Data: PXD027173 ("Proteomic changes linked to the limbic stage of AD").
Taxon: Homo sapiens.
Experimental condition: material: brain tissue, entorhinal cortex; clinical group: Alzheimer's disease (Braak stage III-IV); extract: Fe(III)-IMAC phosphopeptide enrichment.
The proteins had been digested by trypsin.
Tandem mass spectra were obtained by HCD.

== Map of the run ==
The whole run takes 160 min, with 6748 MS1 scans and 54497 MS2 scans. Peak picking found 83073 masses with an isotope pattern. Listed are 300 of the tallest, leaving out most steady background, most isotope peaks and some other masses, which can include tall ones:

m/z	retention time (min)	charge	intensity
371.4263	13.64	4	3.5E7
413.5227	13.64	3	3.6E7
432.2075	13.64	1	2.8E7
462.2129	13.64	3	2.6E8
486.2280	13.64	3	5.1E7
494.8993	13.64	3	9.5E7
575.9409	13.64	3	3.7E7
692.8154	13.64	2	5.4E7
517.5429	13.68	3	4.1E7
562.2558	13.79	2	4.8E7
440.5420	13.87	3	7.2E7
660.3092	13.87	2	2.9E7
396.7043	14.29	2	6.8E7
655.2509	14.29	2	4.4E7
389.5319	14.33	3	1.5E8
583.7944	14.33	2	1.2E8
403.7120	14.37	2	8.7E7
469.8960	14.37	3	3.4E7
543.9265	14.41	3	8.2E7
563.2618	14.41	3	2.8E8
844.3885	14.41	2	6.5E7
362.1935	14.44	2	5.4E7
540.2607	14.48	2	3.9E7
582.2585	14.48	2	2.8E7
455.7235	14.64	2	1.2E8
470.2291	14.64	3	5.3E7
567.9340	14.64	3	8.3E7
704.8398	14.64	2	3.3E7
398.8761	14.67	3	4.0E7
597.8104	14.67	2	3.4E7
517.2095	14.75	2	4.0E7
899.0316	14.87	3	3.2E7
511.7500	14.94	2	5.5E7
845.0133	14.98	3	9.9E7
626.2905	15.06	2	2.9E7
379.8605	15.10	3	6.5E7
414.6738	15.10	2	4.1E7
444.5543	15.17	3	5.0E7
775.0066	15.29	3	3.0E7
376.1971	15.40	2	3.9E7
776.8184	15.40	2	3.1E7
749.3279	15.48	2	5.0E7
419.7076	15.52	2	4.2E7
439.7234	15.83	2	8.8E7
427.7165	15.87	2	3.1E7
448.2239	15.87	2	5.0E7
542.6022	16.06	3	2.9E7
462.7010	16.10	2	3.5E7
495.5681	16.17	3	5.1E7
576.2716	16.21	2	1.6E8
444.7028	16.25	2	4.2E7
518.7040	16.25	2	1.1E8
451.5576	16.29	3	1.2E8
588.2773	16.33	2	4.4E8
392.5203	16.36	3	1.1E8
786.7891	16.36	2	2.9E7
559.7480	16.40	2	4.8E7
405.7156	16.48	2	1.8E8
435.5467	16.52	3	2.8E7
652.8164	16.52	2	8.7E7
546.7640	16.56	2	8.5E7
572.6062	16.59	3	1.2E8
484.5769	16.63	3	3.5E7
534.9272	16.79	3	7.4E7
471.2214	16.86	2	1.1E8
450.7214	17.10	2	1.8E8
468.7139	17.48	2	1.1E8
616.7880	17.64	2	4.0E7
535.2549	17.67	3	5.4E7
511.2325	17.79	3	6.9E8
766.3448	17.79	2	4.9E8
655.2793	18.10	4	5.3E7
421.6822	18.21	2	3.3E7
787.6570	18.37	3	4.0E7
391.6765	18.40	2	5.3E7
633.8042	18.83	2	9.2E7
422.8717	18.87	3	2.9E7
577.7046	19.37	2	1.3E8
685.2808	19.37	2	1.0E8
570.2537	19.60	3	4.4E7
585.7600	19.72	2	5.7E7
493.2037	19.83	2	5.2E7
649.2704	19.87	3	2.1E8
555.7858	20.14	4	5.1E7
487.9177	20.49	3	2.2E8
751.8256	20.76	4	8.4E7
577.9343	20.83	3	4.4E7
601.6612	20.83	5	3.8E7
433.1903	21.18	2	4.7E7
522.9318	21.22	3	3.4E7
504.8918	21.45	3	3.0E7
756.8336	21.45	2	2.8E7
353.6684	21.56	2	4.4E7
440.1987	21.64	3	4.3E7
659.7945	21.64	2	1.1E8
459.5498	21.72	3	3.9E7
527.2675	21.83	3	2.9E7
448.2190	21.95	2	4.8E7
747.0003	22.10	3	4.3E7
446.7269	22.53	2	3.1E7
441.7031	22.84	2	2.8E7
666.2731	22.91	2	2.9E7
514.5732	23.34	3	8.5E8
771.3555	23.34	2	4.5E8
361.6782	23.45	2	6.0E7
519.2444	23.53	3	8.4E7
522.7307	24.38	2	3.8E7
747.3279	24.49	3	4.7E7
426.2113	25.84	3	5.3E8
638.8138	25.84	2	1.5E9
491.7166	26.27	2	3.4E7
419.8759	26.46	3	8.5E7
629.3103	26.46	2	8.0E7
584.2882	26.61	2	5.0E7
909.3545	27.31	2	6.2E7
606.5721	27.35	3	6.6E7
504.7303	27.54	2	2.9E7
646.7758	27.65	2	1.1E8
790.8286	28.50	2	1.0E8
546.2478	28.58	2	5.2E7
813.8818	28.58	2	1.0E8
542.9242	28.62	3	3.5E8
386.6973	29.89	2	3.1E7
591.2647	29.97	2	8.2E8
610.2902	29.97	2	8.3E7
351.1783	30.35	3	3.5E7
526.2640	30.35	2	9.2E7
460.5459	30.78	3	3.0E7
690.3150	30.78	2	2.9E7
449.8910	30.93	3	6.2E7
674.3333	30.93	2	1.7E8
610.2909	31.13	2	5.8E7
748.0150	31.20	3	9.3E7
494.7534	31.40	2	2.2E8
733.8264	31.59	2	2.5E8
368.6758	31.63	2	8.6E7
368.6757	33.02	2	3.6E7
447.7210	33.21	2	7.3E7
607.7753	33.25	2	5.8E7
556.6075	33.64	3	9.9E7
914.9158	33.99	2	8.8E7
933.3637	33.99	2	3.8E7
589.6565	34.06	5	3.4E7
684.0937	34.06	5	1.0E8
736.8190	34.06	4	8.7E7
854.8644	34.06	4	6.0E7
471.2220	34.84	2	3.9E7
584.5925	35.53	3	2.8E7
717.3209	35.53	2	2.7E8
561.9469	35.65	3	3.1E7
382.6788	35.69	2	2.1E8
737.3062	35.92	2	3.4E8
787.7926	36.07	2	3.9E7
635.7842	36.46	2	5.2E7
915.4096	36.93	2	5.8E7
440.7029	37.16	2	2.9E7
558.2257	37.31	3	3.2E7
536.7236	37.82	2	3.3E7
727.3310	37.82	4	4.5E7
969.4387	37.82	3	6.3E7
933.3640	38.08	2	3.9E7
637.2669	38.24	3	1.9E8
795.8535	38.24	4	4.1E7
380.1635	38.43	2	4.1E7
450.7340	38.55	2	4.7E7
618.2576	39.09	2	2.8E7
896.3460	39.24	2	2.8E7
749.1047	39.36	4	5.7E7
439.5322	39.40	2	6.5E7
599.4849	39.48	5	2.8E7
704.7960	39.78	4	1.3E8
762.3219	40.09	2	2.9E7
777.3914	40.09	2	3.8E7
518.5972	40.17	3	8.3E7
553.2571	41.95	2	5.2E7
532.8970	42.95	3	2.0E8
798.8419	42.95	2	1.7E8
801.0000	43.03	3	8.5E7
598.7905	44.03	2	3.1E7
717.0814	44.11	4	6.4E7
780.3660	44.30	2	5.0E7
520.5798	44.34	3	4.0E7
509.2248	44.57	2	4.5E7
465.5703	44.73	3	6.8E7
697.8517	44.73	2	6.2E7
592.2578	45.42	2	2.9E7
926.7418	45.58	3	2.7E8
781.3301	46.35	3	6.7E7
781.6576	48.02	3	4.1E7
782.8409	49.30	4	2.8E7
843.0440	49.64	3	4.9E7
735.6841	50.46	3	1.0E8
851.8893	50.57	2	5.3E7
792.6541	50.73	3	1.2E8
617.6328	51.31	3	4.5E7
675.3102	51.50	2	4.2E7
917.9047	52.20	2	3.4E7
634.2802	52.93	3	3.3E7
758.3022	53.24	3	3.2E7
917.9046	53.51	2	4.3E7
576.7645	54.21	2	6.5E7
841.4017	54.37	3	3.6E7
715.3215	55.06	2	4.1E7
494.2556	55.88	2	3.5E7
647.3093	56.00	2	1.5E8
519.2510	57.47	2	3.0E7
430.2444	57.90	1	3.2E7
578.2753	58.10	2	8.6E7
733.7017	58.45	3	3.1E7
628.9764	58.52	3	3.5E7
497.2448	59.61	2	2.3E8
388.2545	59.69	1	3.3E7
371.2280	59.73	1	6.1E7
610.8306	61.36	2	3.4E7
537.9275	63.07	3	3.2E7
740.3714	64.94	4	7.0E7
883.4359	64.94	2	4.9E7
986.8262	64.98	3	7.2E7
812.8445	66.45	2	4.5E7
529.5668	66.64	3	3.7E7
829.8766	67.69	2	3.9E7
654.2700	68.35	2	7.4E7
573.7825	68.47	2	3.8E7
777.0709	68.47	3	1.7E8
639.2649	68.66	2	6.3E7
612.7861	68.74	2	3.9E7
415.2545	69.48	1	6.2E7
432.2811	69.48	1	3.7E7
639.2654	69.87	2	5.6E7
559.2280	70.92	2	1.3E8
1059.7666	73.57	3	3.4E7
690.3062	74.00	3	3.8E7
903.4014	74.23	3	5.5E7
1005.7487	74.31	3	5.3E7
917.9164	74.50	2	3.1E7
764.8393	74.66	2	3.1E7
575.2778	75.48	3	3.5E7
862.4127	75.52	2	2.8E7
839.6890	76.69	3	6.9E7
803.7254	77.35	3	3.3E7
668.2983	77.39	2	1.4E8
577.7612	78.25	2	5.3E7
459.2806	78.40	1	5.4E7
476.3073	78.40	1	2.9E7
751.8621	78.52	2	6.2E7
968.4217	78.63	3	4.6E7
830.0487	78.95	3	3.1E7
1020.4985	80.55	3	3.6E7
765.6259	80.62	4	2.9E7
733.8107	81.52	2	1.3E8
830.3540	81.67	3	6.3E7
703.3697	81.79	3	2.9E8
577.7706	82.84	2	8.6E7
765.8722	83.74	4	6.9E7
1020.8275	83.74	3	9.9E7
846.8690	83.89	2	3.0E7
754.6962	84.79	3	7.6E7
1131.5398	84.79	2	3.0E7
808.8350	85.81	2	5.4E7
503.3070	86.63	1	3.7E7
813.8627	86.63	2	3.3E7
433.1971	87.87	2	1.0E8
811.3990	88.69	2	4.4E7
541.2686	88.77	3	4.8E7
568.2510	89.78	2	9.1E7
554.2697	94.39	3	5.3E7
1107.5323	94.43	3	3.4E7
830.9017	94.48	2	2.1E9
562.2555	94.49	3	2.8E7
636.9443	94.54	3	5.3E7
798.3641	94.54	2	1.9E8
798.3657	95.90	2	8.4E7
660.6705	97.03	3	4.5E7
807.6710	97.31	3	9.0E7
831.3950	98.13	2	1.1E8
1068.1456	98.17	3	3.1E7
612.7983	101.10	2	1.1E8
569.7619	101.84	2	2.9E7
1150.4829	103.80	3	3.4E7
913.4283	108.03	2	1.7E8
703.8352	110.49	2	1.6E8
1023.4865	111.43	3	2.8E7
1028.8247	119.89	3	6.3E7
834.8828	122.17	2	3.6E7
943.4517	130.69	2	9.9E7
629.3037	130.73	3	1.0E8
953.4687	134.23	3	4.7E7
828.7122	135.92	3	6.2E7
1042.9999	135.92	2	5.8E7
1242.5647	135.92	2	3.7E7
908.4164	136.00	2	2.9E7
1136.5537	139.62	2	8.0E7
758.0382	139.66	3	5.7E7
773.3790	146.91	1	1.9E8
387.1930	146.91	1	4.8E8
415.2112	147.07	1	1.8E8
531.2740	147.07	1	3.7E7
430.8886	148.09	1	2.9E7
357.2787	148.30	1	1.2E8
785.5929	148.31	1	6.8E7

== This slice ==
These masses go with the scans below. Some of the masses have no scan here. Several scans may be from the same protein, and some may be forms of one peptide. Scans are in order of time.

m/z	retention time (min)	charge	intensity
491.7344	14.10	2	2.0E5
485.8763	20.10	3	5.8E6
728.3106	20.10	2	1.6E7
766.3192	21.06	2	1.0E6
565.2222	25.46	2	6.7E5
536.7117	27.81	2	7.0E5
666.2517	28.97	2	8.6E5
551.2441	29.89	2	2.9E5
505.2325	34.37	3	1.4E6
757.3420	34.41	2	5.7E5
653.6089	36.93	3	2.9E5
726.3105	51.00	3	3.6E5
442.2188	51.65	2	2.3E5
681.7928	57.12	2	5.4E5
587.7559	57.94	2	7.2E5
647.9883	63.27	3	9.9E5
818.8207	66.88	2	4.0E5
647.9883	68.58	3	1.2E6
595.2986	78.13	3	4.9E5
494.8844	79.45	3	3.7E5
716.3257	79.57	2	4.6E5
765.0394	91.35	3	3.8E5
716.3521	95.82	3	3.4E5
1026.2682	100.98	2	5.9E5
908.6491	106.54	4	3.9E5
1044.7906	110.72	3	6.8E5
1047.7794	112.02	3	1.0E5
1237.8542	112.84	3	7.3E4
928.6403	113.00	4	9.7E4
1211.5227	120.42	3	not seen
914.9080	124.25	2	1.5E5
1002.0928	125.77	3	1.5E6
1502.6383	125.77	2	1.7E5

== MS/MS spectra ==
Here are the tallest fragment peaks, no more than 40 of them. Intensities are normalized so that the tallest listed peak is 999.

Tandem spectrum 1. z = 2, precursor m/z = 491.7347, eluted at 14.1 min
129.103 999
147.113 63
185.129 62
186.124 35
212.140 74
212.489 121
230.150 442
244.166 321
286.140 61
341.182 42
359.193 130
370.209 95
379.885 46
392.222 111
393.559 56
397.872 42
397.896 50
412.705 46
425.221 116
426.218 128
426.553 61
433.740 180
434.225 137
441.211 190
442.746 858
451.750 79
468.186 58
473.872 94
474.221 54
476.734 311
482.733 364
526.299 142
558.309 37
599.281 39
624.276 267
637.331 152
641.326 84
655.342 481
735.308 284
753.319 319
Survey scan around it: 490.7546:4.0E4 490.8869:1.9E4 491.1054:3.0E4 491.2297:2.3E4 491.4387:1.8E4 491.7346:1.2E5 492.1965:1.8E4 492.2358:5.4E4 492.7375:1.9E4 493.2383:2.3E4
Call: TKEGVGS(+79.97)PK (0.99)
Assignments:
ion	m/z
y1-H2O	129.103
y1	147.113
b2-H2O	212.140
b2	230.150
y2	244.166
EGV internal	286.140
b3-H2O	341.182
b3	359.193
y4-H3PO4	370.209
y8-H3PO4++	392.222
y8++	441.211
precursor-H3PO4++	442.746
y4	468.186
precursor-H2O++	482.733
y6-H3PO4	526.299
y6	624.276
b7-H3PO4	641.326
y7-H3PO4	655.342
y7-H2O	735.308
y7	753.319

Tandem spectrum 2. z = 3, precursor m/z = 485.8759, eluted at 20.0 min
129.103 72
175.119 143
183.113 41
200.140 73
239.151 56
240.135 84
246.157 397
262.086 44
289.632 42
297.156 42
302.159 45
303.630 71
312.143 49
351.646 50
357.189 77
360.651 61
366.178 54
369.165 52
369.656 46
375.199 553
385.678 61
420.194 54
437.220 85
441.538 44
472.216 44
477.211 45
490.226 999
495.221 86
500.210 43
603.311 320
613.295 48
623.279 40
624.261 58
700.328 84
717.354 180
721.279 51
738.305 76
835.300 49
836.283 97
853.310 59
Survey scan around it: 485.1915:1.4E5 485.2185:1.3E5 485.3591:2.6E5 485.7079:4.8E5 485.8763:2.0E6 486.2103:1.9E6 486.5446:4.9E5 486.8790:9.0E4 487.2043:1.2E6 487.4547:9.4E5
Call: QKGS(+79.97)EENLDEAR (0.99)
Assignments:
ion	m/z
y1	175.119
b2-H2O	239.151
b2-NH3	240.135
y2	246.157
b3-NH3	297.156
y5++	302.159
y3-H2O	357.189
y3	375.199
y4-H2O	472.216
y4	490.226
y5	603.311
y6-NH3	700.328
y6	717.354
b7-H2O	835.300
b7-NH3	836.283
b7	853.310

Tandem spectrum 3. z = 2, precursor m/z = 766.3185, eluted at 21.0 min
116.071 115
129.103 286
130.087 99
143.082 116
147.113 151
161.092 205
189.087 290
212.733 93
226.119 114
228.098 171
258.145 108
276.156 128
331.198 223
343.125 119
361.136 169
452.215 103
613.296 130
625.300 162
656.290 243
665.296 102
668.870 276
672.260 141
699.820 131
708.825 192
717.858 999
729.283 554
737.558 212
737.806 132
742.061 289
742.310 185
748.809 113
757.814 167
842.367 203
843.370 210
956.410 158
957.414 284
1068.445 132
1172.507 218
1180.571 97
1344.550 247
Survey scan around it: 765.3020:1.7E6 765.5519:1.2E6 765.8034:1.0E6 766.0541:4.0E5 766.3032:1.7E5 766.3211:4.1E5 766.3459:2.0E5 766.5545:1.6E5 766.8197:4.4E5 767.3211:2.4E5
Call: STGDSQNLGSSS(+79.97)PSK (0.75) / STGDSQNLGSS(+79.97)SPSK (0.10) / STGDSQNLGS(+79.97)SSPSK (0.10)
Assignments (best match):
ion	m/z
y1-H2O	129.103
y1-NH3	130.087
y1	147.113
a2	161.092
b2	189.087
b3-H2O	228.098
LGS internal	258.145
y3	331.198
b4-H2O	343.125
b4	361.136
y6	672.260
y7	729.283
y8	842.367
y8 isotope	843.370
y9	956.410

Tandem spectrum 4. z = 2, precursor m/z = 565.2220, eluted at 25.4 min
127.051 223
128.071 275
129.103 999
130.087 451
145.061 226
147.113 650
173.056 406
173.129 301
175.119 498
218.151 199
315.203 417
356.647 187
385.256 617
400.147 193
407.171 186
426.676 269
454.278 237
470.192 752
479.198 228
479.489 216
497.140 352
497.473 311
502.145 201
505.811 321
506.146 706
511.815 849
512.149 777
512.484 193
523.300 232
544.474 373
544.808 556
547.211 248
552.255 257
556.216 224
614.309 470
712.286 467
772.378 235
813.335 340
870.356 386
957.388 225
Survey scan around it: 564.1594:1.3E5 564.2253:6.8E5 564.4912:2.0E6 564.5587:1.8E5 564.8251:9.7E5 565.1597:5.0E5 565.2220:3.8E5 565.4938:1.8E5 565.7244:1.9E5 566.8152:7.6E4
Call: GDSGTC(+57.02)S(+79.97)PLR (0.99)
Assignments:
ion	m/z
a2	145.061
b2	173.056
y1	175.119
y5++	356.647
y3	385.256
b5-H2O	400.147
y6++	407.171
y7-H2O++	426.676
y4-H3PO4	454.278
y8-H2O++	470.192
y8++	479.198
y4	552.255
precursor-H2O++	556.216
y5-H3PO4	614.309
y5	712.286
y7-H3PO4	772.378
y6	813.335
y7	870.356
y8	957.388

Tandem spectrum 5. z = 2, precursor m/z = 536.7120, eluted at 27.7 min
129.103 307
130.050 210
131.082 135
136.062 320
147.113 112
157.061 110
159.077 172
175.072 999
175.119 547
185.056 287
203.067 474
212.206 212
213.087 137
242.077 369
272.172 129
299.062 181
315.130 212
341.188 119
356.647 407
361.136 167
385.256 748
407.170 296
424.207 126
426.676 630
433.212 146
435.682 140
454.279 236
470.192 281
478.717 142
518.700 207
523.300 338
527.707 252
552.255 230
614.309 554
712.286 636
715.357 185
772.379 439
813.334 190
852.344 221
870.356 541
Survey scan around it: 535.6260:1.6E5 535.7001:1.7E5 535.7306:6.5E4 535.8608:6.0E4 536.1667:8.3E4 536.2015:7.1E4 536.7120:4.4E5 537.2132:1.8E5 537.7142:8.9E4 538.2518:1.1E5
Compared with scan 4, the neutral mass is about 57.02 Da lighter. Recurring here: that scan's y1, y3, y4, y5, y5++, y6, y6++ and y7.
Call: DSGTC(+57.02)S(+79.97)PLR (0.99)
Assignments:
ion	m/z
GT-CO internal	131.082
GT internal	159.077
a2	175.072
y1	175.119
b2-H2O	185.056
b2	203.067
b3-H2O	242.077
y5++	356.647
b4	361.136
y3	385.256
y6++	407.170
y7-H2O++	426.676
y7++	435.682
y4-H3PO4	454.279
y8-H2O++	470.192
precursor-H2O++	527.707
y4	552.255
y5-H3PO4	614.309
y5	712.286
y6-H3PO4	715.357
y7-H3PO4	772.379
y6	813.334
y7-H2O	852.344
y7	870.356

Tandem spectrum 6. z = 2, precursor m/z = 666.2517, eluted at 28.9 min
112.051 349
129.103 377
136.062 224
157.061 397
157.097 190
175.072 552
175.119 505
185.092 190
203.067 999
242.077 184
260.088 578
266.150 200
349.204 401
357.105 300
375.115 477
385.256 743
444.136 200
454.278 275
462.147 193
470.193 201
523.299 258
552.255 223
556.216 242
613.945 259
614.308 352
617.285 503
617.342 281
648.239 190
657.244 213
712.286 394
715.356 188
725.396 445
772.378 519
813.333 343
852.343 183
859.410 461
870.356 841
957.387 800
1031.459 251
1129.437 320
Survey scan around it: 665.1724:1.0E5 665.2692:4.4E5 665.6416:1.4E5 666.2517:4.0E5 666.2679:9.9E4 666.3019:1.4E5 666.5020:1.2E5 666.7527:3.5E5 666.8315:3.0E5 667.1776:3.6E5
Relative to scan 4, this peptide measures about 202.06 Da heavier. Shared peaks include scan 4's y1, y3, y4, y5, y6, y7 and y8. Shifted by that mass: scan 4's b2 to 375.115 (b4 here).
Call: SDGDSGTC(+57.02)S(+79.97)PLR (0.99)
Assignments:
ion	m/z
a2	175.072
y1	175.119
b2	203.067
b3-H2O	242.077
b3	260.088
b4-H2O	357.105
b4	375.115
y3	385.256
b5-H2O	444.136
y4-H3PO4	454.278
b5	462.147
y8-H2O++	470.193
y4	552.255
y10-H2O++	556.216
y5-H3PO4	614.308
precursor-H2O++	657.244
y5	712.286
y6-H3PO4	715.356
y7-H3PO4	772.378
y6	813.333
y7-H2O	852.343
y8-H3PO4	859.410
y7	870.356
y8	957.387
y10-H3PO4	1031.459
y10	1129.437

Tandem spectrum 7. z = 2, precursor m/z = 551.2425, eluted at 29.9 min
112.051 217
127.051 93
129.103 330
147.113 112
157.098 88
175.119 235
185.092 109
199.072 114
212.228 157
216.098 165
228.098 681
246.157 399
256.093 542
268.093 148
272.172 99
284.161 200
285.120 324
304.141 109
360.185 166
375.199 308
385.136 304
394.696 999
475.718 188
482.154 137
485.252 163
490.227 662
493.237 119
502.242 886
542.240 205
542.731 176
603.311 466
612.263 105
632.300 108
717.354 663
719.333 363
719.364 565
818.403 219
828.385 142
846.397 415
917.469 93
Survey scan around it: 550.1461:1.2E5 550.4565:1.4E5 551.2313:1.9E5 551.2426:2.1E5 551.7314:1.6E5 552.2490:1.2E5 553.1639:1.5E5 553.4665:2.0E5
Against scan 2, this peptide measures about 354.14 Da lighter. Shared peaks include that scan's y1, y2, y3, y4, y5 and y6.
Call: GS(-18.01)EENLDEAR (0.85)
Assignments:
ion	m/z
b2	127.051
y1	175.119
S(-18.01)E internal	199.072
a3	228.098
y2	246.157
b3	256.093
y3	375.199
b4	385.136
b5-NH3	482.154
y4	490.227
precursor-H2O++	542.240
precursor-NH3++	542.731
y5	603.311
b6	612.263
y6	717.354
y7-H2O	828.385
y7	846.397

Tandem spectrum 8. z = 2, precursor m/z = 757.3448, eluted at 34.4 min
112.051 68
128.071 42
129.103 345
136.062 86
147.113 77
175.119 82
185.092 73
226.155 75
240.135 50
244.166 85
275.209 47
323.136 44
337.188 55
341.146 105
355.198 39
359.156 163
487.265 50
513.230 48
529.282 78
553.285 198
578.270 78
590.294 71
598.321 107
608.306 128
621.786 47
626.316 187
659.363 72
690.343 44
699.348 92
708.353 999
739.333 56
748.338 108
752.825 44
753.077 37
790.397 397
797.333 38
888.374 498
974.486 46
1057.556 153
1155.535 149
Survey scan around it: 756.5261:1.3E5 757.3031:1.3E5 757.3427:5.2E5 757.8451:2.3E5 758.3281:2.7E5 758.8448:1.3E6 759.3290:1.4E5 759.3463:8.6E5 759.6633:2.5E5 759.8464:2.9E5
Call: PSSSPGIPAS(+79.97)PGSHR (0.99)
Assignments:
ion	m/z
y1	175.119
b2	185.092
b4-H2O	341.146
SPGI internal	355.198
b4	359.156
b6	513.230
y11-H3PO4++	529.282
y5	553.285
y11++	578.270
a7	598.321
b7-H2O	608.306
y12++	621.786
b7	626.316
precursor-H3PO4++	708.353
precursor-H2O++	748.338
y8-H3PO4	790.397
y8	888.374
y11-H3PO4	1057.556
y11	1155.535

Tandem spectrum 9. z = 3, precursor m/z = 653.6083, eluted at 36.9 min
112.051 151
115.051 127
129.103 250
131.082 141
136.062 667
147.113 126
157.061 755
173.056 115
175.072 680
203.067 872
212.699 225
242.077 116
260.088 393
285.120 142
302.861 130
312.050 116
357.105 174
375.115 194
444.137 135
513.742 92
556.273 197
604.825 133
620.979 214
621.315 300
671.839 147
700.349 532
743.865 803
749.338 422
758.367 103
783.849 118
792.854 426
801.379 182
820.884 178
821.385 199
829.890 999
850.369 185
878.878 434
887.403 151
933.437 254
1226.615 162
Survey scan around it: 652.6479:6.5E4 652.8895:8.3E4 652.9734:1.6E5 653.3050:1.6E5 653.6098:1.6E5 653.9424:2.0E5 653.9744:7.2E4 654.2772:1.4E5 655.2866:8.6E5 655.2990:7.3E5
Relative to scan 6, the neutral mass is about 627.31 Da heavier. Shared peaks include scan 6's b2, b3 and b4.
Call: SDGDSGTC(+57.02)S(+79.97)PLRHSFQK (0.55) / SDGDSGTC(+57.02)SPLRHS(+79.97)FQK (0.45)
Assignments (best match):
ion	m/z
y1-H2O	129.103
y1	147.113
DG internal	173.056
a2	175.072
b2	203.067
b3-H2O	242.077
b3	260.088
b4-H2O	357.105
b4	375.115
b5-H2O	444.137
y10-H3PO4++	621.315
y11-H3PO4++	671.839
y12-H3PO4++	700.349
y13-H3PO4++	743.865
y12++	749.338
y13-H2O++	783.849
y13++	792.854
y14-H3PO4++	801.379
y15-H3PO4++	829.890
y14++	850.369
y15++	878.878
y16-H3PO4++	887.403

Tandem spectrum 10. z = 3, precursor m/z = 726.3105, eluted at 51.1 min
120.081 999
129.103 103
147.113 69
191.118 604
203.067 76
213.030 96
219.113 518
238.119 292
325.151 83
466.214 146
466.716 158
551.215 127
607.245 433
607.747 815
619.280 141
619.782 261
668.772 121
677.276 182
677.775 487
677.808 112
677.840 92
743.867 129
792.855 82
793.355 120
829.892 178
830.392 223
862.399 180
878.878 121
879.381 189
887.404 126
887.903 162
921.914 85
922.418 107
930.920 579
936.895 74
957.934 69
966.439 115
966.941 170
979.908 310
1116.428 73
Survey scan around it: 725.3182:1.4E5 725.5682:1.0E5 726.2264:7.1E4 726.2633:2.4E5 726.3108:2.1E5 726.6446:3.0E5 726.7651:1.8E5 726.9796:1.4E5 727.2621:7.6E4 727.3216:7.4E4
Call: FASDGDSGTC(+57.02)SPLRHS(+79.97)FQK (0.40) / FASDGDSGTC(+57.02)S(+79.97)PLRHSFQK (0.30) / FASDGDS(+79.97)GTC(+57.02)SPLRHSFQK (0.15)
Assignments (best match):
ion	m/z
imm(F)	120.081
y1-H2O	129.103
y1	147.113
a2	191.118
SD internal	203.067
b2	219.113
y13-H3PO4++	743.867
y13++	792.855
y13++ isotope	793.355
y15-H3PO4++	829.892
y15-H3PO4++ isotope	830.392
y15++	878.878
y15++ isotope	879.381
y16-H3PO4++	887.404
y16-H3PO4++ isotope	887.903
y17-H3PO4++	930.920
y18-H3PO4++	966.439
y18-H3PO4++ isotope	966.941
y17++	979.908

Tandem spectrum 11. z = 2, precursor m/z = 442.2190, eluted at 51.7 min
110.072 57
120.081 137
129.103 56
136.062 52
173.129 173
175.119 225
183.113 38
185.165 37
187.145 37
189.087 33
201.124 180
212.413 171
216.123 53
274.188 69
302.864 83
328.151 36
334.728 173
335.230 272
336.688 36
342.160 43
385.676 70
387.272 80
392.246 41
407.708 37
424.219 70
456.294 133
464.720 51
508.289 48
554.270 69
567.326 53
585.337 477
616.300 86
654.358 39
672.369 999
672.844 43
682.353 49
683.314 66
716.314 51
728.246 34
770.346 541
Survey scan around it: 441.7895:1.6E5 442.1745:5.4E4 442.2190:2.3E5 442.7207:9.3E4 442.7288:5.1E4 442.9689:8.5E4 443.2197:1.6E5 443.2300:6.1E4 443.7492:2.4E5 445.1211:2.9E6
Call: ISES(+79.97)LVR (0.95)
Assignments:
ion	m/z
a2	173.129
y1	175.119
b2-H2O	183.113
b2	201.124
y2	274.188
y6-H3PO4++	336.688
y5++	342.160
y6++	385.676
y3	387.272
y4-H3PO4	456.294
y4	554.270
y5-H3PO4	585.337
y6-H3PO4	672.369
y5	683.314
y6	770.346

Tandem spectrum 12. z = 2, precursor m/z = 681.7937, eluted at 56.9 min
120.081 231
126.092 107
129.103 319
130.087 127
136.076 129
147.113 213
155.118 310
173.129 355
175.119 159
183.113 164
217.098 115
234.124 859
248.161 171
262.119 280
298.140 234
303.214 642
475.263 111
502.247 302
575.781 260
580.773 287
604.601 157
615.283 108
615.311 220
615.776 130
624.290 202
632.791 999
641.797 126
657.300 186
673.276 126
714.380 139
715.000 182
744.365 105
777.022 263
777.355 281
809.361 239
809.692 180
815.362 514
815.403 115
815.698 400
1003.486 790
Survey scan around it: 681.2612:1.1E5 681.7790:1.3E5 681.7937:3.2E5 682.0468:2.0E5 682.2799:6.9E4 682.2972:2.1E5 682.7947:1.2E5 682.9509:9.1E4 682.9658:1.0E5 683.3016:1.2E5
Call: NFGS(+79.97)YVTHETK (0.99)
Assignments:
ion	m/z
imm(F)	120.081
y1-H2O	129.103
y1-NH3	130.087
imm(Y)	136.076
y1	147.113
a2	234.124
y2	248.161
b2	262.119
y9-H3PO4++	502.247
y10-H3PO4++	575.781
y5	615.311
precursor-NH3++	673.276
y6	714.380
y9-H3PO4	1003.486

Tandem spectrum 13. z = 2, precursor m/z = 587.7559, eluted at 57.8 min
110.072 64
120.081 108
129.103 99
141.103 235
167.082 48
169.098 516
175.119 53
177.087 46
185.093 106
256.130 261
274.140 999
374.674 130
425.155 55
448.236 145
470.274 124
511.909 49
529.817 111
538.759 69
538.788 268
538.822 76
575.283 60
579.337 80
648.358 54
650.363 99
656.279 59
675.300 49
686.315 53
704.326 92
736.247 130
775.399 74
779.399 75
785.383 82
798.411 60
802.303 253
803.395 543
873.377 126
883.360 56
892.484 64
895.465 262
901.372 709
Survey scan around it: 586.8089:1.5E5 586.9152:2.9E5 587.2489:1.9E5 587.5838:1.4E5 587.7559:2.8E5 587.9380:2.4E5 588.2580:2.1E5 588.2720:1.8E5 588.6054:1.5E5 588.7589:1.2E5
Call: KYS(+79.97)DVEVPAS (0.99)
Assignments:
ion	m/z
PA-CO internal	141.103
PA internal	169.098
y2	177.087
y3-H2O	256.130
y3	274.140
b5-H3PO4	575.283
b6-H3PO4	704.326
b6	802.303
b7-H3PO4	803.395
a7	873.377
b7	901.372

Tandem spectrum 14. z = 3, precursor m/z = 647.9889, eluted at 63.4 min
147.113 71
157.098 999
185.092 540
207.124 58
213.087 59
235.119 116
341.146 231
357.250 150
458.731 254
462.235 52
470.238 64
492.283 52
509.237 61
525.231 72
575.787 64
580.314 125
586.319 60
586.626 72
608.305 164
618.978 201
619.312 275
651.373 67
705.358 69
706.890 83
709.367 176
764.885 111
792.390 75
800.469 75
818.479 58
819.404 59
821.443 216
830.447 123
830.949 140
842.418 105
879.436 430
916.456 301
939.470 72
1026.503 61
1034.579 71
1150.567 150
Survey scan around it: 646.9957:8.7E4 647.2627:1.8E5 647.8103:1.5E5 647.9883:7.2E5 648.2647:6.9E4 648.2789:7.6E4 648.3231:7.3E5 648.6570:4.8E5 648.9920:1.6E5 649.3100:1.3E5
Call: SPPDQPAVPHPPPST(+79.97)PIK (0.55) / SPPDQPAVPHPPPS(+79.97)TPIK (0.35)
Assignments (best match):
ion	m/z
y1	147.113
a2	157.098
b2	185.092
PH-CO internal	207.124
PD internal	213.087
PH internal	235.119
PDQ internal	341.146
y3	357.250
y8++	458.731
PDQPA internal	509.237
b5	525.231
y10++	575.787
y16+++	586.626
PDQPAV internal	608.305
y17+++	618.978
y17+++ isotope	619.312
y13++	709.367
y14-NH3++	764.885
b8	792.390
y8-H3PO4	818.479
y7	819.404
y16-H3PO4++	830.447
y16-H3PO4++ isotope	830.949
y16++	879.436
y8	916.456
b10	1026.503
y10	1150.567

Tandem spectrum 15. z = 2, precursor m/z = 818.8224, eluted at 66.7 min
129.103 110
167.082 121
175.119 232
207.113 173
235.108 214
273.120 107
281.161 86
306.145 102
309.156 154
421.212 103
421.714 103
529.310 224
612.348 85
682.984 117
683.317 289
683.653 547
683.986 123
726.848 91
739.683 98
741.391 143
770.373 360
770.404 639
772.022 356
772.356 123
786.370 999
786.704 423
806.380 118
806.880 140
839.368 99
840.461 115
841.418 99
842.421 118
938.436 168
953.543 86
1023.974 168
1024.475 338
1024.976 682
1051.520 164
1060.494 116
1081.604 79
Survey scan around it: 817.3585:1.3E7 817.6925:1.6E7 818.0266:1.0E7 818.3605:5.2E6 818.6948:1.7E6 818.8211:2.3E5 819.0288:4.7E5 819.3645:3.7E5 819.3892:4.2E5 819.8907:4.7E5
Call: not identified

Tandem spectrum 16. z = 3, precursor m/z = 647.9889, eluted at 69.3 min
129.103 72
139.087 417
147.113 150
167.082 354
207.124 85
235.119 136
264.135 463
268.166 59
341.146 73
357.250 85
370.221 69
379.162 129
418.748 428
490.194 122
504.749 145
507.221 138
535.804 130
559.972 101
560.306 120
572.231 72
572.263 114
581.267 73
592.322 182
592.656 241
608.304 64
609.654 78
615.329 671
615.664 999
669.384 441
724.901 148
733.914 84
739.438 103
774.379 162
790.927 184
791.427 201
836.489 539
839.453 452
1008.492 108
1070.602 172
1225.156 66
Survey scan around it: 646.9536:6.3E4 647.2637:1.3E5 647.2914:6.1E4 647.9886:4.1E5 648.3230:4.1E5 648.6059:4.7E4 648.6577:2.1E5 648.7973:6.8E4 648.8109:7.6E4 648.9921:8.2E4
Call: S(+79.97)PPDQPAVPHPPPSTPIK (0.99)
Assignments:
ion	m/z
y1-H2O	129.103
y1	147.113
b2-H3PO4	167.082
PH-CO internal	207.124
PH internal	235.119
b3-H3PO4	264.135
PAV internal	268.166
PDQ internal	341.146
y3	357.250
y7++	370.221
b4-H3PO4	379.162
y8++	418.748
b10-H3PO4++	504.749
b5-H3PO4	507.221
y10++	535.804
y16+++	559.972
y16+++ isotope	560.306
y17+++	592.322
y17+++ isotope	592.656
PDQPAV internal	608.304
precursor-H3PO4+++	615.329
precursor-H3PO4+++ isotope	615.664
y13++	669.384
y14-NH3++	724.901
y7	739.438
b8-H3PO4	774.379
y15++	790.927
y15++ isotope	791.427
y8	836.489
y16++	839.453
b10-H3PO4	1008.492
y10	1070.602

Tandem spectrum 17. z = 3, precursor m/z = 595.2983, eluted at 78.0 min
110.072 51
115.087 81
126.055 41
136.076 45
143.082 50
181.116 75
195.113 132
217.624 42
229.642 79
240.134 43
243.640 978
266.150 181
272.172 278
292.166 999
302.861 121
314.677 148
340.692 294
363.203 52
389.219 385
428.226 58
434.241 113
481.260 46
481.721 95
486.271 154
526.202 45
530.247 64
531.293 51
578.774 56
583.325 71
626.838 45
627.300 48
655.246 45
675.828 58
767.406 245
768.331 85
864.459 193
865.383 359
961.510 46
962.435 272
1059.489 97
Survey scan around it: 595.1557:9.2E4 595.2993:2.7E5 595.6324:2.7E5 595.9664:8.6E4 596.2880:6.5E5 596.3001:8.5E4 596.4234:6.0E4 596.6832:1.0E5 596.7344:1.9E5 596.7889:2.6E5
Call: AAPPPPPPPPPLESS(+79.97)PR (0.75) / AAPPPPPPPPPLES(+79.97)SPR (0.20)
Assignments (best match):
ion	m/z
a2	115.087
b2	143.082
b3	240.134
APP internal	266.150
y2	272.172
PPP internal	292.166
APPP internal	363.203
PPPP internal	389.219
y4-H3PO4	428.226
b5	434.241
y9-H3PO4++	481.260
y8++	481.721
PPPPP internal	486.271
y4	526.202
y9++	530.247
b6	531.293
y10++	578.774
PPPPPP internal	583.325
y12-H3PO4++	626.838
y11++	627.300
y5	655.246
y12++	675.828
y7-H3PO4	767.406
y6	768.331
y8-H3PO4	864.459
y7	865.383
y9-H3PO4	961.510
y8	962.435
y9	1059.489

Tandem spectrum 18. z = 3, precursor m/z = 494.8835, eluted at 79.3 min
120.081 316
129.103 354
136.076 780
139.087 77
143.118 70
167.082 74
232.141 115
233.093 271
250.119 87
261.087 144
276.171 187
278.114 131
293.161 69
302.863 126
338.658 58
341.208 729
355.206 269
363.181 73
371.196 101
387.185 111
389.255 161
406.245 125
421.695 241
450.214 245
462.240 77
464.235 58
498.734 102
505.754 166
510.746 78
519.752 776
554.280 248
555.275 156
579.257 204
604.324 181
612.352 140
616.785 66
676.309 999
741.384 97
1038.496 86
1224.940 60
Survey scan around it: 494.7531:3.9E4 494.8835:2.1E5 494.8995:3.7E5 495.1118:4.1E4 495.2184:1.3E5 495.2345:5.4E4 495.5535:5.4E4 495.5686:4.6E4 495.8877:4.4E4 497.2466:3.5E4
Call: YNPT(+79.97)WHC(+57.02)IVGR (0.99)
Assignments:
ion	m/z
imm(Y)	136.076
y2	232.141
a2	250.119
b2-NH3	261.087
b2	278.114
y6++	371.196
y7++	464.235
y8-H3PO4++	505.754
y9-H3PO4++	554.280
y5	604.324
y6	741.384

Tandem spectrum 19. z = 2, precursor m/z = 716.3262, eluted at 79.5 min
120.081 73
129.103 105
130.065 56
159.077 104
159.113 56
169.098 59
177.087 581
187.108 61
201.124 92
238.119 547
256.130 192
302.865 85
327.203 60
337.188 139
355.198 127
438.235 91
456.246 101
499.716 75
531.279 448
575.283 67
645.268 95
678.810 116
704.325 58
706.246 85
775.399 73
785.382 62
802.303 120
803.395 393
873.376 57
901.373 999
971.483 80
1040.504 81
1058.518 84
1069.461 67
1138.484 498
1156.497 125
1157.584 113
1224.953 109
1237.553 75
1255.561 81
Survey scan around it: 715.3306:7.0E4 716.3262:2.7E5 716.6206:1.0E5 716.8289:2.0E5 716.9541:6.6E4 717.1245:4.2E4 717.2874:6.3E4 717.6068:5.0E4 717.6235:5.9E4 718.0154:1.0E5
Against scan 13, the neutral mass is about 257.14 Da heavier. Shared peaks include scan 13's b6 and b7. Shifted by that mass: that scan's y3 to 531.279 (y6 here).
Call: KYS(+79.97)DVEVPASVTG (0.99)
Assignments:
ion	m/z
y2-H2O	159.077
SV-CO internal	159.113
PA internal	169.098
y2	177.087
SV internal	187.108
VT internal	201.124
PAS-H2O internal	238.119
PAS internal	256.130
VPAS internal	355.198
PASVT internal	456.246
b8++	499.716
y6	531.279
b5-H3PO4	575.283
b12++	678.810
b6-H3PO4	704.325
b6	802.303
b7-H3PO4	803.395
a7	873.376
b7	901.373
b9-H3PO4	971.483
b10-H3PO4	1058.518
b9	1069.461
b10-H2O	1138.484
b10	1156.497
b11-H3PO4	1157.584
b11-H2O	1237.553
b11	1255.561

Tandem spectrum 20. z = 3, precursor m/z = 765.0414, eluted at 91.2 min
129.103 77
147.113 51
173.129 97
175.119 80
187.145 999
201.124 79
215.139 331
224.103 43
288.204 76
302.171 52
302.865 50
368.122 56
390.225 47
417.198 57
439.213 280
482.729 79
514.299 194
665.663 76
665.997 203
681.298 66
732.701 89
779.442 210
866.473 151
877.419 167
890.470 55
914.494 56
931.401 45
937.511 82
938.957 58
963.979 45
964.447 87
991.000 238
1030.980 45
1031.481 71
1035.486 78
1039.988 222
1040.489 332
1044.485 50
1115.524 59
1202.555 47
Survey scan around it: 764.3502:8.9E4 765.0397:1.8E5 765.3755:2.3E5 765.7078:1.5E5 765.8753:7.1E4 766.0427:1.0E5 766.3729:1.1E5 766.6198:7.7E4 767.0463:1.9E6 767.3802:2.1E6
Call: TLSDVEDQKELASPVS(+79.97)PELR (0.99)
Assignments:
ion	m/z
LS-CO internal	173.129
y1	175.119
a2	187.145
LS internal	201.124
b2	215.139
y2	288.204
b3	302.171
y7-H3PO4++	390.225
b4	417.198
y7++	439.213
y8++	482.729
y4	514.299
y5	681.298
y7-H3PO4	779.442
y8-H3PO4	866.473
y7	877.419
y9-H3PO4	937.511
y16++	938.957
y8	964.447
y18-H3PO4++	991.000
y18-H2O++	1030.980
y18-NH3++	1031.481
y9	1035.486
y18++	1039.988
y18++ isotope	1040.489

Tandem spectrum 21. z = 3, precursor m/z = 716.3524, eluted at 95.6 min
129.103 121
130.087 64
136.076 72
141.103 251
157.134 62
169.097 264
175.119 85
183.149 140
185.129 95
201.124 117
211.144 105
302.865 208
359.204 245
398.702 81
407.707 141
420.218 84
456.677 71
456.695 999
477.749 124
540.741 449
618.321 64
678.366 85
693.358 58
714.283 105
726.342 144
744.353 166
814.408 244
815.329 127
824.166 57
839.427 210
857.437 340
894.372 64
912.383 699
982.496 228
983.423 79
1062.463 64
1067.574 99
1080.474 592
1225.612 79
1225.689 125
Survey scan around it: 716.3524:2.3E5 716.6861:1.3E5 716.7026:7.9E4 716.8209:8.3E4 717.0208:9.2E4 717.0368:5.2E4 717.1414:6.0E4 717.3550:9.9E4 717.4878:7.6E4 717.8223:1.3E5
Call: ALEQSQSLPLPAPTSTS(+79.97)PSR (0.80) / ALEQSQSLPLPAPTS(+79.97)TSPSR (0.10) / ALEQSQSLPLPAPTST(+79.97)SPSR (0.05)
Assignments (best match):
ion	m/z
PA-CO internal	141.103
a2	157.134
PA internal	169.097
y1	175.119
LP-CO internal	183.149
b2	185.129
SL internal	201.124
LP internal	211.144
y3	359.204
y8-H3PO4++	407.707
y8++	456.695
y10++	540.741
y6	714.283
b7-H2O	726.342
b7	744.353
y8-H3PO4	814.408
y7	815.329
b8-H2O	839.427
b8	857.437
y8-H2O	894.372
y8	912.383
y10-H3PO4	982.496
y9	983.423
y10-H2O	1062.463
b10	1067.574
y10	1080.474

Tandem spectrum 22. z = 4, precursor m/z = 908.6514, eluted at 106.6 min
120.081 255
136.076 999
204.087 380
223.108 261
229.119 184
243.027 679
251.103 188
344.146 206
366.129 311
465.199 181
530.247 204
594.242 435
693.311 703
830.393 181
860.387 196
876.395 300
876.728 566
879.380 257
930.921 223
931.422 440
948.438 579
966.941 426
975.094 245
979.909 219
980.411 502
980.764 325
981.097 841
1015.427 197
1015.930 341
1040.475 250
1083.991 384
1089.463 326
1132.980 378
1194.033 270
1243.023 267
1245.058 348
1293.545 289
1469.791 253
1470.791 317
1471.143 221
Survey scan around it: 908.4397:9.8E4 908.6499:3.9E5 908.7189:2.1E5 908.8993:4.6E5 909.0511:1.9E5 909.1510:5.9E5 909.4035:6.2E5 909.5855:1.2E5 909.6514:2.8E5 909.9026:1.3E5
Call: YSDVEVPASVTGYSFASDGDSGTC(+57.02)S(+79.97)PLRHSFQK (0.30) / YSDVEVPASVTGYSFAS(+79.97)DGDSGTC(+57.02)SPLRHSFQK (0.20) / YSDVEVPASVTGYSFASDGDS(+79.97)GTC(+57.02)SPLRHSFQK (0.15) / YSDVEVPASVTGYSFASDGDSGTC(+57.02)SPLRHS(+79.97)FQK (0.15)
Assignments (best match):
ion	m/z
imm(F)	120.081
imm(Y)	136.076
a2	223.108
b2	251.103
DVE internal	344.146
b3	366.129
b4	465.199
b5	594.242
b6	693.311
y17-H3PO4++	930.921
y17-H3PO4++ isotope	931.422
b9	948.438
y17++	979.909
y17++ isotope	980.411
y18++	1015.427
y18++ isotope	1015.930

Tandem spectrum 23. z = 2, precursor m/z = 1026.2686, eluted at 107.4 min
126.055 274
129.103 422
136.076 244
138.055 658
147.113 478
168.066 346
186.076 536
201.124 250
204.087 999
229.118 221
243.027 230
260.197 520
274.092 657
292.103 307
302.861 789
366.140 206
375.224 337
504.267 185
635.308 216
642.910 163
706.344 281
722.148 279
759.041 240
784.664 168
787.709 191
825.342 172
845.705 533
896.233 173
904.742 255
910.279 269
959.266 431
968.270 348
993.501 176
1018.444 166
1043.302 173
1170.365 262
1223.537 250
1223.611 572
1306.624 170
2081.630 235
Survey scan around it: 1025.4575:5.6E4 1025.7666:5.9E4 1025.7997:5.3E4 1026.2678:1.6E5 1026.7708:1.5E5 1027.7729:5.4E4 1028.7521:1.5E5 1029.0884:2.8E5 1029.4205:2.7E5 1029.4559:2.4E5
Call: unknown

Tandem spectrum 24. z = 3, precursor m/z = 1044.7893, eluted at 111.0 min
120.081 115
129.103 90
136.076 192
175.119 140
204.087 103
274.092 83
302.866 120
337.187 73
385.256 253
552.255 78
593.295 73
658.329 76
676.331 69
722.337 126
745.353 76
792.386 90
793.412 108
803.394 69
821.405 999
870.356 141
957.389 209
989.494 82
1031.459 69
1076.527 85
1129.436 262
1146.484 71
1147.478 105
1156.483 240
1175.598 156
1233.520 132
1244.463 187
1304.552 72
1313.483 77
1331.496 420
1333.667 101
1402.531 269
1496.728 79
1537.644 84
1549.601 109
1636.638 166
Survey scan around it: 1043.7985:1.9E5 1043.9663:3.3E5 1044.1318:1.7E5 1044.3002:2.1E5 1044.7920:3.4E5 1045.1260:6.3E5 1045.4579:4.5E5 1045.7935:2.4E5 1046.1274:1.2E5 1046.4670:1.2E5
Relative to scan 6, this peptide measures about 1800.86 Da heavier. Recurring here: that scan's y1, y3, y4, y7, y8 and y10.
Call: KYSDVEVPASVTGYSFASDGDSGTC(+57.02)S(+79.97)PLR (0.98)
Assignments:
ion	m/z
imm(F)	120.081
imm(Y)	136.076
y1	175.119
y3	385.256
y4	552.255
b5	593.295
b13-H2O++	658.329
b6	722.337
b15++	792.386
a7	793.412
b7-H2O	803.394
b7	821.405
y7	870.356
y8	957.389
b9	989.494
y10-H3PO4	1031.459
b10	1076.527
y10	1129.436
y11-H3PO4	1146.484
y22-H2O++	1147.478
y22++	1156.483
b11	1175.598
y12-H3PO4	1233.520
y11	1244.463
y13-H3PO4	1304.552
y12-H2O	1313.483
y12	1331.496
b13	1333.667
y13	1402.531
b14	1496.728
y14	1549.601
y15	1636.638

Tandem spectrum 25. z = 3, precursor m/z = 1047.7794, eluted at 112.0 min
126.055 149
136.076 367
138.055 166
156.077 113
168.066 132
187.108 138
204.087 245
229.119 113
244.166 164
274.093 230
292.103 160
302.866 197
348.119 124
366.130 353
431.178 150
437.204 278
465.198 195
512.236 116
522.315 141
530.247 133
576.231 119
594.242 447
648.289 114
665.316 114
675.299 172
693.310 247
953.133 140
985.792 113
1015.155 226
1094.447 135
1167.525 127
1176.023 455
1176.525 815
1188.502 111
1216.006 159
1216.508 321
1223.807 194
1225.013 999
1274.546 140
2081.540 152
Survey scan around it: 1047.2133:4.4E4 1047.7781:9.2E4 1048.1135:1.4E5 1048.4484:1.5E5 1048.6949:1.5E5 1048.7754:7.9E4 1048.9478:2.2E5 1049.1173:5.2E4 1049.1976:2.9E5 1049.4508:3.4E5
Call: YSDVEVPASVTGYSFASDGDSGTC(+57.02)S(+79.97)PLRH (0.75) / YSDVEVPASVTGYSFASDGDSGT(+79.97)C(+57.02)SPLRH (0.05) / YSDVEVPASVTGYSFASDGDS(+79.97)GTC(+57.02)SPLRH (0.05)
Assignments (best match):
ion	m/z
imm(Y)	136.076
y1	156.077
SV internal	187.108
VE internal	229.119
b3-H2O	348.119
b3	366.130
SDVE internal	431.178
a4	437.204
b4	465.198
y4	522.315
b5-H2O	576.231
b5	594.242
a6	665.316
b6-H2O	675.299
b6	693.310
y9	1094.447
y23-H3PO4++	1176.023
y23-H3PO4++ isotope	1176.525
y23-H2O++	1216.006
y23-NH3++	1216.508
y23++	1225.013
y24++	1274.546

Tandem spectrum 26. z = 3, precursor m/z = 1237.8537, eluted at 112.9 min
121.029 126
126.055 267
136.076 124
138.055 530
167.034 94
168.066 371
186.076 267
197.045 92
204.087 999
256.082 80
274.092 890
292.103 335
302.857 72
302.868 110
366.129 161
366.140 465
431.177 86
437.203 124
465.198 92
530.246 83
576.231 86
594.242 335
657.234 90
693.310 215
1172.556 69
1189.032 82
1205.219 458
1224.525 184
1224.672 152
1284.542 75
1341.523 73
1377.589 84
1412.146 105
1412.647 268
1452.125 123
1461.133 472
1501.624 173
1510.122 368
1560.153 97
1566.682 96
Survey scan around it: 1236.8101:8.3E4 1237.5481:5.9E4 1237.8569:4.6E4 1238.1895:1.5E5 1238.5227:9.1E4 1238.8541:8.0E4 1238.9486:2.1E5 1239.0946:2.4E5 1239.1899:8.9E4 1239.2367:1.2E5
Call: YSDVEVPASVTGYSFASDGDSGTC(+57.02)S(+79.97)PLRHS(+79.97)FQK (0.25) / YSDVEVPASVTGYSFASDGDS(+79.97)GTC(+57.02)SPLRHS(+79.97)FQK (0.05)
Assignments (best match):
ion	m/z
imm(Y)	136.076
b3	366.129
SDVE internal	431.177
a4	437.203
b4	465.198
b5-H2O	576.231
b5	594.242
b6	693.310
y27-H3PO4++	1461.133
y27++	1510.122
y13-H3PO4	1566.682

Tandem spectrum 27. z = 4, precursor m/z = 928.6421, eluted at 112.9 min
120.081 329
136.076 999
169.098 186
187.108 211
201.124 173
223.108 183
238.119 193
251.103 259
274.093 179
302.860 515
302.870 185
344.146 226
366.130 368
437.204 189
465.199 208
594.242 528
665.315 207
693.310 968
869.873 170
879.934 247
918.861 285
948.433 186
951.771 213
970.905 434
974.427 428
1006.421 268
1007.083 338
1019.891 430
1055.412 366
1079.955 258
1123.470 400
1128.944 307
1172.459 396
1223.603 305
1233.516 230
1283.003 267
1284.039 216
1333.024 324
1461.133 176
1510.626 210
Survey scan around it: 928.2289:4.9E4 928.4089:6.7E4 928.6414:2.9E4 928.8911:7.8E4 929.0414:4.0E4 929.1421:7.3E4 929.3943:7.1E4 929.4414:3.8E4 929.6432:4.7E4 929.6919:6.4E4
Call: YSDVEVPASVTGYSFASDGDSGTC(+57.02)S(+79.97)PLRHS(+79.97)FQK (0.40) / YSDVEVPASVTGYSFASDGDS(+79.97)GTC(+57.02)S(+79.97)PLRHSFQK (0.20) / YSDVEVPASVTGYSFASDGDS(+79.97)GTC(+57.02)SPLRHS(+79.97)FQK (0.15) / YSDVEVPASVTGYSFASDGDSGT(+79.97)C(+57.02)S(+79.97)PLRHSFQK (0.05)
Assignments (best match):
ion	m/z
imm(F)	120.081
imm(Y)	136.076
PA internal	169.098
SV internal	187.108
VT internal	201.124
a2	223.108
b2	251.103
DVE internal	344.146
b3	366.130
a4	437.204
b4	465.199
b5	594.242
a6	665.315
b6	693.310
y15-H3PO4++	869.873
y15++	918.861
b9	948.433
y17-H3PO4++	970.905
y18-H3PO4++	1006.421
y27+++	1007.083
y17++	1019.891
y18++	1055.412
y19-H3PO4++	1079.955
y20-H3PO4++	1123.470
y19++	1128.944
y20++	1172.459
y22-H3PO4++	1233.516
y23-H3PO4++	1284.039
y23++	1333.024
y27-H3PO4++	1461.133

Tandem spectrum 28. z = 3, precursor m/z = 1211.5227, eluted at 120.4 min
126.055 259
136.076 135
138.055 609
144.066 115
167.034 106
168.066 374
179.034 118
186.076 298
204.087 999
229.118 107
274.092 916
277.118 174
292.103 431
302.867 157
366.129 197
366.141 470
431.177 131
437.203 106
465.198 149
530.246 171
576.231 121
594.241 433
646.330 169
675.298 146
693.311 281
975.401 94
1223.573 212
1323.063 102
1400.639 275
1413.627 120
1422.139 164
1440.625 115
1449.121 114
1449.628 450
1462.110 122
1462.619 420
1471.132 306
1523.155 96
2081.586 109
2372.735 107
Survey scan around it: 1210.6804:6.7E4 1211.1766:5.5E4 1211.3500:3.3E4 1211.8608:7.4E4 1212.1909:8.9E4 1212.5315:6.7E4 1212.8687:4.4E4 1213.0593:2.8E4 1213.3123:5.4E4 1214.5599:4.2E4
Call: YSDVEVPASVTGYSFASDGDSGTC(+57.02)S(+79.97)PLRHSFQK via the M+1 peak (0.20) / YSDVEVPASVTGYSFAS(+79.97)DGDSGTC(+57.02)SPLRHSFQK via the M+1 peak (0.10) / YSDVEVPAS(+79.97)VTGYSFASDGDSGTC(+57.02)SPLRHSFQK via the M+1 peak (0.05) / YSDVEVPASVTGYS(+79.97)FASDGDSGTC(+57.02)SPLRHSFQK via the M+1 peak (0.05)
Assignments (best match):
ion	m/z
imm(Y)	136.076
b3	366.129
a4	437.203
b4	465.198
b5-H2O	576.231
b5	594.241
y5	646.330
b6-H2O	675.298
b6	693.311

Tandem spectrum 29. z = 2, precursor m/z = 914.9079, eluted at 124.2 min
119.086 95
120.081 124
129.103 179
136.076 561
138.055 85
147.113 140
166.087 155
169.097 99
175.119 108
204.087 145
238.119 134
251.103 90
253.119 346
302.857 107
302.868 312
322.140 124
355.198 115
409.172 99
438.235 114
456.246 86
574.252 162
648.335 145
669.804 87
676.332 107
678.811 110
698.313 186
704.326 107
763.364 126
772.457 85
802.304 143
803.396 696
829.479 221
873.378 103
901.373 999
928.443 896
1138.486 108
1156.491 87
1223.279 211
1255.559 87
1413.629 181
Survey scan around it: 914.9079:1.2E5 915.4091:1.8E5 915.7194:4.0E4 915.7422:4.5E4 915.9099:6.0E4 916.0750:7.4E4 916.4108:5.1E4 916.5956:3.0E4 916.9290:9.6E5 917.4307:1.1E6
Compared with scan 19, the neutral mass is about 397.16 Da heavier. Recurring here: that scan's b6, b7, b10, b11 and b12++. Moved by the same mass: scan 19's y2 to 574.252 (y5 here), y6 to 928.443 (y9 here).
Call: KYS(+79.97)DVEVPASVTGYSF (0.98)
Assignments:
ion	m/z
imm(F)	120.081
imm(Y)	136.076
y1	166.087
PA internal	169.097
YS internal	251.103
y2	253.119
TGY internal	322.140
VPAS internal	355.198
TGYS internal	409.172
PASVT internal	456.246
y5	574.252
b12-H2O++	669.804
b12++	678.811
b13-H2O++	698.313
b6-H3PO4	704.326
b6	802.304
b7-H3PO4	803.396
a7	873.378
b7	901.373
y9	928.443
b10-H2O	1138.486
b10	1156.491
b11	1255.559
b13	1413.629

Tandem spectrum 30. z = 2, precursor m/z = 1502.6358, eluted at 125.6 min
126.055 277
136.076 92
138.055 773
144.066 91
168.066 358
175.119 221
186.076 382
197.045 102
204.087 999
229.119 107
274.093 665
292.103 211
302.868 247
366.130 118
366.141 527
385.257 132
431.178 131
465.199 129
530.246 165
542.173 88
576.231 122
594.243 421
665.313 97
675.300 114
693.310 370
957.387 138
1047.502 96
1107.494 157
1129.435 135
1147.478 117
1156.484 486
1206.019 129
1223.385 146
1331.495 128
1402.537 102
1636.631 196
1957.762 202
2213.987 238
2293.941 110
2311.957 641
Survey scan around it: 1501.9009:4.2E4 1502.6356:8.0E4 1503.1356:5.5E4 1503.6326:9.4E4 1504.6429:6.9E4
Against scan 24, the neutral mass is about 128.09 Da lighter. Recurring here: scan 24's y1, y3, y8, y10, y12, y13, y15 and y22++. Shifted by that mass: that scan's b5 to 465.199 (b4 here), b6 to 594.243 (b5 here), b7 to 693.310 (b6 here), b11 to 1047.502 (b10 here).
Call: YSDVEVPASVTGYSFASDGDSGTC(+57.02)S(+79.97)PLR (0.75) / YSDVEVPASVTGYSFASDGDSGT(+79.97)C(+57.02)SPLR (0.05) / YSDVEVPASVTGYSFASDGDS(+79.97)GTC(+57.02)SPLR (0.05)
Assignments (best match):
ion	m/z
imm(Y)	136.076
y1	175.119
VE internal	229.119
b3	366.130
y3	385.257
SDVE internal	431.178
b4	465.199
b5-H2O	576.231
b5	594.243
a6	665.313
b6-H2O	675.300
b6	693.310
y8	957.387
b10	1047.502
y22-H3PO4++	1107.494
y10	1129.435
y22-H2O++	1147.478
y22++	1156.484
y23++	1206.019
y12	1331.495
y13	1402.537
y15	1636.631
y18	1957.762
y22-H3PO4	2213.987
y22-H2O	2293.941
y22	2311.957

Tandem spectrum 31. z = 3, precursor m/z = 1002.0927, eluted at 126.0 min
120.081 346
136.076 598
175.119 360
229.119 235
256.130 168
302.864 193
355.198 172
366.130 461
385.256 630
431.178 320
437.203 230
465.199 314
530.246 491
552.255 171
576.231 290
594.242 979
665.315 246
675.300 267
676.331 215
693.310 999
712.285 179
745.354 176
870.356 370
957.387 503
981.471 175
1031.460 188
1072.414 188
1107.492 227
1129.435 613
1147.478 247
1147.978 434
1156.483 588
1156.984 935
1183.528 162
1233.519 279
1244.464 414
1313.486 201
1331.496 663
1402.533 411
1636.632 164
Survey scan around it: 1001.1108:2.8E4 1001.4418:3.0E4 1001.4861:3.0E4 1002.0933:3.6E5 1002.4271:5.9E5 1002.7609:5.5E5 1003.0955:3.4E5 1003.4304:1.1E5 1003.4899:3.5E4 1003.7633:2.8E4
Relative to scan 24, the neutral mass is about 128.09 Da lighter. Recurring here: scan 24's y7, y8, y10, y11, y12, y13, y15 and y22++. Shifted by that mass: that scan's b5 to 465.199 (b4 here), b6 to 594.242 (b5 here), b7 to 693.310 (b6 here).
Call: YSDVEVPASVTGYSFASDGDSGTC(+57.02)S(+79.97)PLR (0.99)
Assignments:
ion	m/z
imm(F)	120.081
imm(Y)	136.076
y1	175.119
VE internal	229.119
PAS internal	256.130
VPAS internal	355.198
b3	366.130
y3	385.256
SDVE internal	431.178
a4	437.203
b4	465.199
y4	552.255
b5-H2O	576.231
b5	594.242
a6	665.315
b6-H2O	675.300
b6	693.310
y5	712.285
y7	870.356
y8	957.387
y10-H3PO4	1031.460
y9	1072.414
y22-H3PO4++	1107.492
y10	1129.435
y22-H2O++	1147.478
y22-NH3++	1147.978
y22++	1156.483
y22++ isotope	1156.984
y12-H3PO4	1233.519
y11	1244.464
y12-H2O	1313.486
y12	1331.496
y13	1402.533
y15	1636.632

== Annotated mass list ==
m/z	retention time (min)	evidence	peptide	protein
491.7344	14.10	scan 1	TKEGVGS(+79.97)PK	UBR4
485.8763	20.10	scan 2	QKGS(+79.97)EENLDEAR	ADD1
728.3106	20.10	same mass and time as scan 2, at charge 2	QKGS(+79.97)EENLDEAR	ADD1
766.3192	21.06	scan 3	STGDSQNLGSSS(+79.97)PSK (site uncertain)	GAS7
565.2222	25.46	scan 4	GDSGTC(+57.02)S(+79.97)PLR	ADD1
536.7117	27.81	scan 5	DSGTC(+57.02)S(+79.97)PLR	ADD1
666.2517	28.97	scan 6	SDGDSGTC(+57.02)S(+79.97)PLR	ADD1
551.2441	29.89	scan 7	GS(-18.01)EENLDEAR	ADD1
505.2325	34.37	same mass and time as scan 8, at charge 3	PSSSPGIPAS(+79.97)PGSHR	GAS7
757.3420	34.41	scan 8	PSSSPGIPAS(+79.97)PGSHR	GAS7
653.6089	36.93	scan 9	SDGDSGTC(+57.02)S(+79.97)PLRHSFQK (site uncertain)	ADD1
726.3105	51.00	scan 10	FASDGDSGTC(+57.02)SPLRHS(+79.97)FQK (site uncertain)	ADD1
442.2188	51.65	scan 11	ISES(+79.97)LVR	UBR4
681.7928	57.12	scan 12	NFGS(+79.97)YVTHETK	DYNLL1 (or a close relative)
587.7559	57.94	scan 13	KYS(+79.97)DVEVPAS	ADD1
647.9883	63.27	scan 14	SPPDQPAVPHPPPST(+79.97)PIK (site uncertain)	ADD1
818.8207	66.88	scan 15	unknown	-
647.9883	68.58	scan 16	S(+79.97)PPDQPAVPHPPPSTPIK	ADD1
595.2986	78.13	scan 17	AAPPPPPPPPPLESS(+79.97)PR (site uncertain)	UBR4
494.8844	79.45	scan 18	YNPT(+79.97)WHC(+57.02)IVGR	DYNLL1 (or a close relative)
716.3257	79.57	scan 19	KYS(+79.97)DVEVPASVTG	ADD1
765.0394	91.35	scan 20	TLSDVEDQKELASPVS(+79.97)PELR	UBR4
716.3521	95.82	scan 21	ALEQSQSLPLPAPTSTS(+79.97)PSR (site uncertain)	MCF2L
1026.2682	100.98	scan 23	unknown	-
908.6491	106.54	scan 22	YSDVEVPASVTGYSFASDGDSGTC(+57.02)S(+79.97)PLRHSFQK (site uncertain)	ADD1
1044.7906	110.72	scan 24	KYSDVEVPASVTGYSFASDGDSGTC(+57.02)S(+79.97)PLR	ADD1
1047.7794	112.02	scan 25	YSDVEVPASVTGYSFASDGDSGTC(+57.02)S(+79.97)PLRH (site uncertain)	ADD1
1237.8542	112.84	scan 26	YSDVEVPASVTGYSFASDGDSGTC(+57.02)S(+79.97)PLRHS(+79.97)FQK (only a guess)	ADD1, if the peptide is right
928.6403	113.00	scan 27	YSDVEVPASVTGYSFASDGDSGTC(+57.02)S(+79.97)PLRHS(+79.97)FQK (only a guess)	ADD1, if the peptide is right
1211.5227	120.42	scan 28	YSDVEVPASVTGYSFASDGDSGTC(+57.02)S(+79.97)PLRHSFQK via the M+1 peak (only a guess)	ADD1, if the peptide is right
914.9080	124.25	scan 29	KYS(+79.97)DVEVPASVTGYSF	ADD1
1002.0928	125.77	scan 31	YSDVEVPASVTGYSFASDGDSGTC(+57.02)S(+79.97)PLR	ADD1
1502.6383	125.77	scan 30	YSDVEVPASVTGYSFASDGDSGTC(+57.02)S(+79.97)PLR (site uncertain)	ADD1

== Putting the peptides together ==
- Scans 1, 11, 17 and 20: 4 peptides of E3 ubiquitin-protein ligase UBR4 (UBR4, Q5T4S7). These scans cover residues 166-185, 451-459, 606-622 and 1751-1757 of its 5183 residues.
- Scans 2, 4, 5, 6, 7, 9, 10, 13, 14, 16, 19, 22, 24, 25, 29, 30 and 31: 15 peptides of Alpha-adducin (ADD1, P35611). These scans cover residues 406-439, 583-594 and 600-617 of its 737 residues. Scans 26, 27 and 28 may belong here too.
- Scans 3 and 8: 2 peptides of Growth arrest-specific protein 7 (GAS7, O60861). These scans cover residues 108-122 and 152-166 of its 476 residues.
- Scans 12 and 18: 2 peptides of Dynein light chain 1, cytoplasmic (DYNLL1, P63167). These scans cover residues 50-71 of its 89 residues. Each could also come from a close relative.